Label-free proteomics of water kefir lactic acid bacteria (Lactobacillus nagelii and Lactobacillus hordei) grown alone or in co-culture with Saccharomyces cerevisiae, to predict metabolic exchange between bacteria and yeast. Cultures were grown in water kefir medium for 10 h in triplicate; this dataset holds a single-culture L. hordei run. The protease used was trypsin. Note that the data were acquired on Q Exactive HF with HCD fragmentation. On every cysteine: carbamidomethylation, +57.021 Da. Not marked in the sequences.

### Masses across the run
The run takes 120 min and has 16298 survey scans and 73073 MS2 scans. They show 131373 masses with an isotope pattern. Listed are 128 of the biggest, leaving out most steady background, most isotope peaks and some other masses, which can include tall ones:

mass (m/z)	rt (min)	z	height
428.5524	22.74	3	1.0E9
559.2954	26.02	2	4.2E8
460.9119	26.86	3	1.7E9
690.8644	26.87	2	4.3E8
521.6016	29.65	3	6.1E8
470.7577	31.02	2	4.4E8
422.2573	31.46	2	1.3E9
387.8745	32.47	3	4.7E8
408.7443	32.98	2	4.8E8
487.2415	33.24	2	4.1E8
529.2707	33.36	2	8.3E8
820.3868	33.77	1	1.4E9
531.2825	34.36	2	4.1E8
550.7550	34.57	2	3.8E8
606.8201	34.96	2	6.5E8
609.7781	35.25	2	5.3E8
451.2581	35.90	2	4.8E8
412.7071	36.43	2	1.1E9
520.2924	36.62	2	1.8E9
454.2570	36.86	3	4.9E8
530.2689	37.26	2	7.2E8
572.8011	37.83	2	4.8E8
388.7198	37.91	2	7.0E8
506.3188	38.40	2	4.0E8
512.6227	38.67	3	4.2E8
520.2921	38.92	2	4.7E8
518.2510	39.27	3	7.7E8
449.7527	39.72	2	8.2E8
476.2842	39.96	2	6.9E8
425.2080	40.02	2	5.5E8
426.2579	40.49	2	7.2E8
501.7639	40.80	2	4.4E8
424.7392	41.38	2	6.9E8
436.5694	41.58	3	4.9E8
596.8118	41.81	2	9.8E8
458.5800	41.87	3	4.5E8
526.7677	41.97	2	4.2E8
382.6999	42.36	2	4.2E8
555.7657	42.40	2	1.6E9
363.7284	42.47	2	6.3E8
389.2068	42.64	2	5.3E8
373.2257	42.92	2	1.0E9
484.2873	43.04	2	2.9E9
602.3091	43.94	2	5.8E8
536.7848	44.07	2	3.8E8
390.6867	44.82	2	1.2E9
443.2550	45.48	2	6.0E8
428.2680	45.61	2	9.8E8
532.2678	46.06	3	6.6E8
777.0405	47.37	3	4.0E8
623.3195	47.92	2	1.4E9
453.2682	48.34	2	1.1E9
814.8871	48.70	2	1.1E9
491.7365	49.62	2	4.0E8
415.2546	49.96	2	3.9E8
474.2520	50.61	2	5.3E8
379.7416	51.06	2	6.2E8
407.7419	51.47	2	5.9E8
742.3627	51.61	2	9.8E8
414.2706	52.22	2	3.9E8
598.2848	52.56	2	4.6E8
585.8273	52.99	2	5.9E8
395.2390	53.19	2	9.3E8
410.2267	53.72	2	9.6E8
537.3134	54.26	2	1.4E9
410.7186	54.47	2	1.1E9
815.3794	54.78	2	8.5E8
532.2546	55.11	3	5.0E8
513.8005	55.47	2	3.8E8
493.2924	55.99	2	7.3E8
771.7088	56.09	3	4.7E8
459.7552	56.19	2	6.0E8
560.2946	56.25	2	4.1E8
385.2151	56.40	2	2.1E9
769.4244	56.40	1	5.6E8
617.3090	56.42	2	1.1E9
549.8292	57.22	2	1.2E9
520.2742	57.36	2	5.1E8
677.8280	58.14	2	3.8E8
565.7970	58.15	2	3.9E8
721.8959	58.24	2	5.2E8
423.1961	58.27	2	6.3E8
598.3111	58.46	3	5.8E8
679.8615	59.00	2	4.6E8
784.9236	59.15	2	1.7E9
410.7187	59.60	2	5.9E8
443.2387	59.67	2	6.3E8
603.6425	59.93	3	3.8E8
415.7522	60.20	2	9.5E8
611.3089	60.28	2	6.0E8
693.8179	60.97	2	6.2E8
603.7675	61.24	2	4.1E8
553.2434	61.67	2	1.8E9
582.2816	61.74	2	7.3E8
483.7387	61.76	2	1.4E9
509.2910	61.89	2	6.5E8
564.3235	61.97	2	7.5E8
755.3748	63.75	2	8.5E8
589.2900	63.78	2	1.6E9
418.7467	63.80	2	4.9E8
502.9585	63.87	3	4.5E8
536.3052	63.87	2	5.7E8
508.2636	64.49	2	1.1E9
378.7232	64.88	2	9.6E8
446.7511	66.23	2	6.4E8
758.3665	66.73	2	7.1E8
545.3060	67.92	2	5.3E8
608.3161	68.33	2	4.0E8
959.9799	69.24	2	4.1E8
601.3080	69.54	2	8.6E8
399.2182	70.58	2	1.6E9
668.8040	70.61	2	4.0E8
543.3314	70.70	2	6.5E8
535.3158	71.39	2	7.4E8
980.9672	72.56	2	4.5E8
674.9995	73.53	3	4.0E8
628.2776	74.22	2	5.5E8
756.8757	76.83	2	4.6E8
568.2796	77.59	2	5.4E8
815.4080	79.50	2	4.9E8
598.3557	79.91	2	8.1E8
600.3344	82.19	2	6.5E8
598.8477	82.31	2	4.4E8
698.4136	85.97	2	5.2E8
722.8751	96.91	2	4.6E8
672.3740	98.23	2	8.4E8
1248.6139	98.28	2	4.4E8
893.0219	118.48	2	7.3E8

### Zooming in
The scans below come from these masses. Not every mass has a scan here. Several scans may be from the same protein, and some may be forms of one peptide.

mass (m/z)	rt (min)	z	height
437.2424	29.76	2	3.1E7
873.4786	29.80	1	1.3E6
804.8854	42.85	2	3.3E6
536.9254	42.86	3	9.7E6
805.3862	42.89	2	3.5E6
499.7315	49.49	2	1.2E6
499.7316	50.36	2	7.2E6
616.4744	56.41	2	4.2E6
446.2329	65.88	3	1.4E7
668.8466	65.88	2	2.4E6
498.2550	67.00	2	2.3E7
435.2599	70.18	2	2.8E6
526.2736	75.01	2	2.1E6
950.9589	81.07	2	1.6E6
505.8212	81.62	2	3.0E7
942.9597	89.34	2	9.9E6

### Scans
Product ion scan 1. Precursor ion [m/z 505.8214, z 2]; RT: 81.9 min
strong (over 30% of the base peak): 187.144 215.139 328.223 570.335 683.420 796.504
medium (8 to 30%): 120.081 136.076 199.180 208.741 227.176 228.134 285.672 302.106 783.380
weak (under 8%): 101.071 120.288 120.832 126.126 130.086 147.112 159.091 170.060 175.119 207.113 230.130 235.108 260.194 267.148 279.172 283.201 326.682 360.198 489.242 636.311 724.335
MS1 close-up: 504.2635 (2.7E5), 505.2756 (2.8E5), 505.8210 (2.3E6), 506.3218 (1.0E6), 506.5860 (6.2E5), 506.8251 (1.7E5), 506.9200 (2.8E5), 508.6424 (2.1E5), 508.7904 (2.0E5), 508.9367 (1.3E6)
Labelled peaks: 175.12 (y1+ +R) | 360.20 (y3+ +QG) | 570.34 (y5+ +PL) | 285.67 (y5++) | 683.42 (y6+ +L) | 796.50 (y7+ +I) | 215.14 (b2+ +TL) | 328.22 (b3+ +I) | 187.14 (a2+) | 199.18 (LI-CO internal) | 227.18 (LI internal) | 101.07 (Imm-Q)
First choice: TLILPLQGR (secure)
From: Valine--tRNA ligase (valS, A0A3Q8CCW3, Liquorilactobacillus hordei)

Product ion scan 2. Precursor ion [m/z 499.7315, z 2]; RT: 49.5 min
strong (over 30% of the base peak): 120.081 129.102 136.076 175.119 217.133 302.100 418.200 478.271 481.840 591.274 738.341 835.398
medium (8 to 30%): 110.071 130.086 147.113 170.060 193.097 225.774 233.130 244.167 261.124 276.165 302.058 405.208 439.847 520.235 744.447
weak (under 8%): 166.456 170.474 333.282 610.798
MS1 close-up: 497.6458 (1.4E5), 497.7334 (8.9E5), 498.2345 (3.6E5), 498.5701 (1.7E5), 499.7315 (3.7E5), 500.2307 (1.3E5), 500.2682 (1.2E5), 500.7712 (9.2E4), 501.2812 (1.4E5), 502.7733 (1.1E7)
Labelled peaks: 175.12 (y1+ +R) | 276.17 (y2+ +T) | 405.21 (y3+ +E) | 520.24 (y4+ +D) | 591.27 (y5+ +A) | 738.34 (y6+ +F) | 835.40 (y7+ +P) | 418.20 (y7++) | 261.12 (b2+ +YP) | 233.13 (a2+) | 120.08 (Imm-F) | 136.08 (Imm-Y)
First choice: YPFADETR (secure)
From: Valine--tRNA ligase (valS, A0A3Q8CCW3, Liquorilactobacillus hordei)

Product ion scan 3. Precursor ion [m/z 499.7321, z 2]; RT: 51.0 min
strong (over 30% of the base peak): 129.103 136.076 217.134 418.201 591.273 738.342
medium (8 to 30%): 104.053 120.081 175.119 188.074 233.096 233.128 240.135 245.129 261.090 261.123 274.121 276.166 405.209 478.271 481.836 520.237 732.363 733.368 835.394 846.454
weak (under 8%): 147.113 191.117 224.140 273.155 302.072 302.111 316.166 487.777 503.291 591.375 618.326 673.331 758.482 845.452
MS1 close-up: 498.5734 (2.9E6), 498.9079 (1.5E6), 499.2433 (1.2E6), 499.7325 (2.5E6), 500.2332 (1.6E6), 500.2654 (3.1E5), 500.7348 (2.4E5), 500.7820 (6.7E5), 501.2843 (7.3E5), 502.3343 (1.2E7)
Same precursor as scan 2, but 2 min later. Shared peaks include that scan's y1+, y2+, y3+, y4+, y5+, y6+, y7+ and y7++.
Labelled peaks: 175.12 (y1+ +R) | 276.17 (y2+ +T) | 405.21 (y3+ +E) | 520.24 (y4+ +D) | 591.27 (y5+ +A) | 738.34 (y6+ +F) | 835.39 (y7+ +P) | 418.20 (y7++) | 261.12 (b2+ +YP) | 233.13 (a2+) | 217.13 (PF-CO internal) | 245.13 (PF internal) | 316.17 (PFA internal) | 120.08 (Imm-F) | 136.08 (Imm-Y)
First choice: YPFADETR (secure)
From: Valine--tRNA ligase (valS, A0A3Q8CCW3, Liquorilactobacillus hordei)

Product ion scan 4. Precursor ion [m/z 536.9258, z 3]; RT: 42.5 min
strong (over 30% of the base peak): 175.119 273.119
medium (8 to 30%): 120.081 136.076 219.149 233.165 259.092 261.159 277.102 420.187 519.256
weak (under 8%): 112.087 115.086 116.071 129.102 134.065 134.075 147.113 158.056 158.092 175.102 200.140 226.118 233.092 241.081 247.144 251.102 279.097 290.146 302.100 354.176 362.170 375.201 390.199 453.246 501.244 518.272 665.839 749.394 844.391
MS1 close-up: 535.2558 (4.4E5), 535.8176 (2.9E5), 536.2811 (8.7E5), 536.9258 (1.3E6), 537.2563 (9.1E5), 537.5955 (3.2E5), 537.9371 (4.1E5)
Labelled peaks: 147.11 (y1+ +K) | 749.39 (y6+) | 375.20 (y6++) | 665.84 (y11++) | 279.10 (b2+ +YD) | 129.10 (y1-H2O+) | 251.10 (a2+) | 112.09 (Imm-R-NH3) | 136.08 (Imm-Y)
First choice: YDPQQVEPGRYEK (probable)
From: Valine--tRNA ligase (valS, A0A3Q8CCW3, Liquorilactobacillus hordei)

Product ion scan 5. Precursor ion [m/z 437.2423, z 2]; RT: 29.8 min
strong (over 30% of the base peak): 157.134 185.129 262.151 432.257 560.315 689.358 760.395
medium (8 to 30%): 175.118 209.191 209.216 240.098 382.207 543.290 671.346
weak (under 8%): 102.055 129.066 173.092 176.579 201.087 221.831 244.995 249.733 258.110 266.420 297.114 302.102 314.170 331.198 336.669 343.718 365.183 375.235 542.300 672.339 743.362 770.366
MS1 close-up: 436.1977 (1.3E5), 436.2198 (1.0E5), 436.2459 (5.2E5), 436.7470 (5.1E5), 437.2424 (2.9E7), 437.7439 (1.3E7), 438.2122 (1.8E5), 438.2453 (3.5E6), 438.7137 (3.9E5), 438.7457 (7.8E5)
Labelled peaks: 175.12 (y1+ +R) | 262.15 (y2+ +S) | 375.24 (y3+ +I) | 432.26 (y4+ +G) | 560.32 (y5+ +Q) | 689.36 (y6+ +E) | 760.40 (y7+ +A) | 185.13 (b2+ +LA) | 314.17 (b3+ +E) | 542.30 (y5-H2O+) | 543.29 (y5-NH3+) | 671.35 (y6-H2O+) | 336.67 (y6-NH3++) | 743.36 (y7-NH3+) | 157.13 (a2+) | 173.09 (AE-CO internal) | 201.09 (AE internal) | 240.10 (EQ-H2O internal) | 258.11 (EQ internal) | 102.06 (Imm-E)
First choice: LAEQGISR (secure)
From: Valine--tRNA ligase (valS, A0A3Q8CCW3, Liquorilactobacillus hordei)

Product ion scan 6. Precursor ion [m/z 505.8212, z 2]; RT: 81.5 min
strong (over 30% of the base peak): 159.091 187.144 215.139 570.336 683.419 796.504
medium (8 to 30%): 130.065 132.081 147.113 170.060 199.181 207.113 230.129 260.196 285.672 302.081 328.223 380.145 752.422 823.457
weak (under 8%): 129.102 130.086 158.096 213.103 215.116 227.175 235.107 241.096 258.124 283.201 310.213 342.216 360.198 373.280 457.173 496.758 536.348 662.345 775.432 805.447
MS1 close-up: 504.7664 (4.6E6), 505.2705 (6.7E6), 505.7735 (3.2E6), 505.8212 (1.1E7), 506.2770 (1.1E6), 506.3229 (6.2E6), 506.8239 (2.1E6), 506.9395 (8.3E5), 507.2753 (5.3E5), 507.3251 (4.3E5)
Same precursor as scan 1 and at about the same time. Recurring here: scan 1's b2+, b3+, y3+, y5+, y5++, y6+ and y7+.
Labelled peaks: 360.20 (y3+ +QGR) | 570.34 (y5+ +PL) | 285.67 (y5++) | 683.42 (y6+ +L) | 342.22 (y6++) | 796.50 (y7+ +I) | 215.14 (b2+ +TL) | 328.22 (b3+ +I) | 215.12 (y2-NH3+) | 310.21 (b3-H2O+) | 187.14 (a2+) | 199.18 (LI-CO internal) | 227.18 (LI internal)
First choice: TLILPLQGR (secure)
From: Valine--tRNA ligase (valS, A0A3Q8CCW3, Liquorilactobacillus hordei)

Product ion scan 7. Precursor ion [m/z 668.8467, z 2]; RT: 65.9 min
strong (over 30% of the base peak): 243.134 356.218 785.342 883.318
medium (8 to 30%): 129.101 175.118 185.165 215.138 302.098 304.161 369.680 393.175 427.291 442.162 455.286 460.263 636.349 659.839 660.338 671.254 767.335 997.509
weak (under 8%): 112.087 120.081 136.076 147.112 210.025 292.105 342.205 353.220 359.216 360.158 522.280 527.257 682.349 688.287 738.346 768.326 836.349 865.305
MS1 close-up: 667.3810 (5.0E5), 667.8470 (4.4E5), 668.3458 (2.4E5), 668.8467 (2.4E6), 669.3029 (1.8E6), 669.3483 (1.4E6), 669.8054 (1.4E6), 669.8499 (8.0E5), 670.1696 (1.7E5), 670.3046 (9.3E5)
Labelled peaks: 175.12 (y1+ +R) | 304.16 (y2+ +E) | 460.26 (y3+ +R) | 738.35 (y5+ +YD) | 369.68 (y5++) | 836.35 (y6-NH3+) | 353.22 (b4-H2O+) | 659.84 (prec-H2O++) | 660.34 (prec-NH3++) | 112.09 (Imm-R-NH3) | 136.08 (Imm-Y)
First choice: LGLSLDYDRER (secure)
From: Valine--tRNA ligase (valS, A0A3Q8CCW3, Liquorilactobacillus hordei)

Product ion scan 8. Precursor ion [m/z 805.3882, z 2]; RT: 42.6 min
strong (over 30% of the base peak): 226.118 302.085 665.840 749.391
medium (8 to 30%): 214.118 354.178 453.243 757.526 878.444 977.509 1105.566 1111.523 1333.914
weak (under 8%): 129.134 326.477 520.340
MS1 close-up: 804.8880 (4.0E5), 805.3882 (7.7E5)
Labelled peaks: 749.39 (y6+) | 878.44 (y7+ +E) | 977.51 (y8+ +V) | 1105.57 (y9+ +Q) | 665.84 (y11++ +PQ) | 226.12 (PQ internal) | 354.18 (PQQ internal) | 453.24 (PQQV internal)
First choice: YDPQQVEPGRYEK as its M+1 isotope (probable)
From: Valine--tRNA ligase (valS, A0A3Q8CCW3, Liquorilactobacillus hordei)

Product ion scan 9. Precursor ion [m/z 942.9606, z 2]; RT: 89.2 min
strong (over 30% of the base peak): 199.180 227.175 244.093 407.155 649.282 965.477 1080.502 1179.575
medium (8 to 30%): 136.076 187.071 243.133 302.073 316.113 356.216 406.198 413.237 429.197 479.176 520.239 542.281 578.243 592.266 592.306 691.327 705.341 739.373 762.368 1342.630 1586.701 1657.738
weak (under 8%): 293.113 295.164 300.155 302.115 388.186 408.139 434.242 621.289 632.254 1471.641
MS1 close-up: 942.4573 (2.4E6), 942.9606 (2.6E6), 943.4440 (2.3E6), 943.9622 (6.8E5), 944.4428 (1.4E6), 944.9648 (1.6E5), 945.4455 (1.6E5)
Labelled peaks: 434.24 (y4+) | 592.31 (y6+ +GT) | 739.37 (y7+ +F) | 965.48 (y9+ +PE) | 1080.50 (y10+ +D) | 1179.58 (y11+ +V) | 1342.63 (y12+ +Y) | 1586.70 (y14+ +DE) | 1657.74 (y15+ +A) | 227.18 (b2+ +II) | 413.24 (b4+ +AD) | 542.28 (b5+ +E) | 705.34 (b6+ +Y) | 199.18 (a2+) | 187.07 (AD internal) | 293.11 (EY internal) | 300.16 (IAD internal) | 316.11 (ADE internal) | 408.14 (DEY internal) | 429.20 (IADE internal) | 479.18 (ADEY internal) | 136.08 (Imm-Y)
First choice: IIADEYVDPEFGTGMVK as its M+1 isotope (secure)
From: Valine--tRNA ligase (valS, A0A3Q8CCW3, Liquorilactobacillus hordei)

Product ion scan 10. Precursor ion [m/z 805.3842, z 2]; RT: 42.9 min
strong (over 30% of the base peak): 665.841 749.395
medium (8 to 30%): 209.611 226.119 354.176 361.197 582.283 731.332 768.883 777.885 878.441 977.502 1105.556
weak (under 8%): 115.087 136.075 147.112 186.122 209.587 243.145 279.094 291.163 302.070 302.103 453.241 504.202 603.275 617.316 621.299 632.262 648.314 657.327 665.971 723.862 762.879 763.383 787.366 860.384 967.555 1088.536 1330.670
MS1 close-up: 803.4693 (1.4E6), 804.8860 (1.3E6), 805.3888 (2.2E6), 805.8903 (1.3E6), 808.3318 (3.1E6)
Labelled peaks: 147.11 (y1+ +K) | 749.40 (y6+) | 878.44 (y7+ +E) | 977.50 (y8+ +V) | 1105.56 (y9+ +Q) | 617.32 (y10++ +Q) | 1330.67 (y11+ +P) | 665.84 (y11++) | 279.09 (b2+ +YD) | 504.20 (b4+ +PQ) | 632.26 (b5+ +Q) | 731.33 (b6+ +V) | 860.38 (b7+ +E) | 1088.54 (y9-NH3+) | 657.33 (y11-NH3++) | 226.12 (PQ internal) | 354.18 (PQQ internal) | 453.24 (PQQV internal) | 582.28 (PQQVE internal) | 136.08 (Imm-Y)
First choice: YDPQQVEPGRYEK as its M+1 isotope (secure)
From: Valine--tRNA ligase (valS, A0A3Q8CCW3, Liquorilactobacillus hordei)

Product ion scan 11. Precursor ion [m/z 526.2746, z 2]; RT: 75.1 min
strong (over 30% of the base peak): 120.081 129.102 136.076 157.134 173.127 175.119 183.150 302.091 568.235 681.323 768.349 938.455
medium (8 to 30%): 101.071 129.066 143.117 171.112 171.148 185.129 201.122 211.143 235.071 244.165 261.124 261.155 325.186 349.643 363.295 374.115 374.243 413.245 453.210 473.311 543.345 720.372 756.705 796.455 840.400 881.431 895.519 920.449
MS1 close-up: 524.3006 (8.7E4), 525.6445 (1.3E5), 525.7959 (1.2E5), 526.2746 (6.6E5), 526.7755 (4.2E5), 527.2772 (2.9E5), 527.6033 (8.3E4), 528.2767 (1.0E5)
Labelled peaks: 175.12 (y1+ +R) | 453.21 (y3+ +YD) | 568.24 (y4+ +D) | 681.32 (y5+ +L) | 768.35 (y6+ +S) | 881.43 (y7+ +L) | 938.46 (y8+ +G) | 171.11 (b2+ +LG) | 920.45 (y8-H2O+) | 143.12 (a2+) | 136.08 (Imm-Y)
First choice: LGLSLDYDR (secure)
From: Valine--tRNA ligase (valS, A0A3Q8CCW3, Liquorilactobacillus hordei)

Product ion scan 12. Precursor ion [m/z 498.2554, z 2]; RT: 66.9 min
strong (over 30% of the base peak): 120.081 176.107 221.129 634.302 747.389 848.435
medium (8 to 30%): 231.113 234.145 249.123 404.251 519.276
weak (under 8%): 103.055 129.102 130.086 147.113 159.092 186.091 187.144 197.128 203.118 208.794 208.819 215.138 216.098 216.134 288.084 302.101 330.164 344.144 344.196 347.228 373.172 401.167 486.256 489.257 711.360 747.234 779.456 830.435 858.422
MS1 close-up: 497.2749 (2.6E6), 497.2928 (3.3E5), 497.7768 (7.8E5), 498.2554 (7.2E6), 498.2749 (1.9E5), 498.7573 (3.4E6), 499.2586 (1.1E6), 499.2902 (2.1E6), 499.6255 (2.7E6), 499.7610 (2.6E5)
Labelled peaks: 147.11 (y1+ +K) | 234.15 (y2+ +S) | 347.23 (y3+ +L) | 404.25 (y4+ +G) | 519.28 (y5+ +D) | 634.30 (y6+ +D) | 747.39 (y7+ +L) | 848.44 (y8+ +T) | 249.12 (b2+ +FT) | 129.10 (y1-H2O+) | 130.09 (y1-NH3+) | 216.13 (y2-H2O+) | 231.11 (b2-H2O+) | 344.20 (b3-H2O+) | 221.13 (a2+) | 187.14 (TL-CO internal) | 197.13 (TL-H2O internal) | 215.14 (TL internal) | 288.08 (DDG internal) | 330.16 (TLD internal) | 344.14 (LDD internal) | 373.17 (DGLS internal) | 401.17 (LDDG internal) | 120.08 (Imm-F)
First choice: FTLDDGLSK (secure)
From: Valine--tRNA ligase (valS, A0A3Q8CCW3, Liquorilactobacillus hordei)

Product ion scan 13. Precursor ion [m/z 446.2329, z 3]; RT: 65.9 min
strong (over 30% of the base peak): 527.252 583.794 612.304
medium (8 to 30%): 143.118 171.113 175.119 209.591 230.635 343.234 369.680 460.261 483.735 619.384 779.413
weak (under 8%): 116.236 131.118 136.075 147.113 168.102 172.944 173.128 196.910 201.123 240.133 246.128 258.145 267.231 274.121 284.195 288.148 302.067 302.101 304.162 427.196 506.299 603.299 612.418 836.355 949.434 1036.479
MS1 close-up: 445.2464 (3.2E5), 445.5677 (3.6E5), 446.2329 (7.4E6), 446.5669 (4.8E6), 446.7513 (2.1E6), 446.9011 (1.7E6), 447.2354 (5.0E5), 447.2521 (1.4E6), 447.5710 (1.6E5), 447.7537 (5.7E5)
Same neutral mass as scan 7, in a different charge state and at about the same time. Shared peaks include scan 7's y1+, y2+, y3+ and y5++.
Labelled peaks: 175.12 (y1+ +R) | 304.16 (y2+ +E) | 460.26 (y3+ +R) | 230.64 (y3++) | 288.15 (y4++ +D) | 369.68 (y5++ +Y) | 427.20 (y6++ +D) | 483.74 (y7++ +L) | 527.25 (y8++ +S) | 583.79 (y9++ +L) | 612.30 (y10++ +G) | 171.11 (b2+ +LG) | 284.20 (b3+ +L) | 836.36 (y6-NH3+) | 949.43 (y7-NH3+) | 1036.48 (y8-NH3+) | 603.30 (y10-H2O++) | 143.12 (a2+) | 173.13 (LS-CO internal) | 201.12 (LS internal) | 240.13 (GLS-H2O internal) | 258.15 (GLS internal) | 136.08 (Imm-Y)
First choice: LGLSLDYDRER (secure)
From: Valine--tRNA ligase (valS, A0A3Q8CCW3, Liquorilactobacillus hordei)

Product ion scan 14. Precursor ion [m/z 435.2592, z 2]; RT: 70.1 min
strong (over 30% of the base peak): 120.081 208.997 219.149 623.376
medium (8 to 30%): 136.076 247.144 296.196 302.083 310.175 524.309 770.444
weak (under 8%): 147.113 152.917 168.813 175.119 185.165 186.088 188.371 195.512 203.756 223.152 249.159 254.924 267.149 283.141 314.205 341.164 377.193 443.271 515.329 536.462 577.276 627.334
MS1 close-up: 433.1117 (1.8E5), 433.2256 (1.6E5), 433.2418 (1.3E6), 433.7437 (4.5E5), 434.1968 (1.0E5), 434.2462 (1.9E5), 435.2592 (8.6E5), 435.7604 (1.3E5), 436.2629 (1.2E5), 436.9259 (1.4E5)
Labelled peaks: 147.11 (y1+ +K) | 310.18 (y2+ +Y) | 524.31 (y4+ +TL) | 623.38 (y5+ +V) | 770.44 (y6+ +F) | 247.14 (b2+ +VF) | 219.15 (a2+) | 296.20 (VTL-H2O internal) | 314.21 (VTL internal) | 120.08 (Imm-F) | 136.08 (Imm-Y)
First choice: VFVTLYK (secure)
From: Valine--tRNA ligase (valS, A0A3Q8CCW3, Liquorilactobacillus hordei)

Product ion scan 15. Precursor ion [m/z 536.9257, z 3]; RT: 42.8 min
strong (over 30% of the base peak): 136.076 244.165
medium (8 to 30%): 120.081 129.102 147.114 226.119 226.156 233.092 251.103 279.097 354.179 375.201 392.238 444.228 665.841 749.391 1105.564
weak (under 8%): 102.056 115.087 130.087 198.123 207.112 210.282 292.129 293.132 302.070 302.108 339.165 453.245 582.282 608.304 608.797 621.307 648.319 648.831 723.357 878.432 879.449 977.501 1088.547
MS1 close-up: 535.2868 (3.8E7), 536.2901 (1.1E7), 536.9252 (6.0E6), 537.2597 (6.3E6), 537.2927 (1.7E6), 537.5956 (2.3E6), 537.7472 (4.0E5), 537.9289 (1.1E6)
The same precursor as scan 4 and at about the same time. Recurring here: that scan's b2+, y1+, y6+, y6++ and y11++.
Labelled peaks: 147.11 (y1+ +K) | 749.39 (y6+) | 375.20 (y6++) | 878.43 (y7+ +E) | 977.50 (y8+ +V) | 1105.56 (y9+ +Q) | 665.84 (y11++ +PQ) | 444.23 (y11+++) | 723.36 (y12++ +D) | 279.10 (b2+ +YD) | 129.10 (y1-H2O+) | 130.09 (y1-NH3+) | 1088.55 (y9-NH3+) | 608.30 (y10-H2O++) | 608.80 (y10-NH3++) | 251.10 (a2+) | 354.18 (PQQ internal) | 453.25 (PQQV internal) | 102.06 (Imm-E) | 136.08 (Imm-Y)
First choice: YDPQQVEPGRYEK (secure)
From: Valine--tRNA ligase (valS, A0A3Q8CCW3, Liquorilactobacillus hordei)

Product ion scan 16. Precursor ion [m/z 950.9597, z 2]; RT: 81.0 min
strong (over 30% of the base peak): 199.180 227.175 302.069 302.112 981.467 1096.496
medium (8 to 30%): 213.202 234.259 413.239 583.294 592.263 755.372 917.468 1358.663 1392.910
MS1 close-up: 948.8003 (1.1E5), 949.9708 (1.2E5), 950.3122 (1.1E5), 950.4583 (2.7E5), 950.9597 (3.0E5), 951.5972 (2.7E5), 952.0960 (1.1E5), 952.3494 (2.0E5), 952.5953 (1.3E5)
Labelled peaks: 755.37 (y7+) | 981.47 (y9+ +PE) | 1096.50 (y10+ +D) | 227.18 (b2+ +II) | 413.24 (b4+ +AD) | 917.47 (y9-CH4SO+) | 199.18 (a2+)
First choice: IIADEYVDPEFGTGM[Oxidation]VK as its M+1 isotope (probable)
From: Valine--tRNA ligase (valS, A0A3Q8CCW3, Liquorilactobacillus hordei)

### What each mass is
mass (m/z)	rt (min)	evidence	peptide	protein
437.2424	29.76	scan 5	LAEQGISR	valS
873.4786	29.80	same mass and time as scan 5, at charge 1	LAEQGISR	valS
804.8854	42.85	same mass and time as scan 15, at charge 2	YDPQQVEPGRYEK	valS
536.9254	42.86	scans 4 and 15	YDPQQVEPGRYEK	valS
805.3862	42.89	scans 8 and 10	YDPQQVEPGRYEK as its M+1 isotope	valS
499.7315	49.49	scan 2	YPFADETR	valS
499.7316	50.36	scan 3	YPFADETR	valS
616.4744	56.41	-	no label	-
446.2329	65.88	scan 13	LGLSLDYDRER	valS
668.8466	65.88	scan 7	LGLSLDYDRER	valS
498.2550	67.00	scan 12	FTLDDGLSK	valS
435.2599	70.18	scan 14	VFVTLYK	valS
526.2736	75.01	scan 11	LGLSLDYDR	valS
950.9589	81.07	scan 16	IIADEYVDPEFGTGM[Oxidation]VK as its M+1 isotope	valS
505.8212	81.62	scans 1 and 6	TLILPLQGR	valS
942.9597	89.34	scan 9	IIADEYVDPEFGTGMVK as its M+1 isotope	valS

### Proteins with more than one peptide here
- Scans 1, 2, 3, 4, 5, 6, 7, 8, 9, 10, 11, 12, 13, 14, 15 and 16: 9 peptides of Valine--tRNA ligase (valS, A0A3Q8CCW3, Liquorilactobacillus hordei). These scans cover residues 24-36, 113-120, 150-169, 174-180, 220-227, 266-274 and 278-294 of its 898 residues.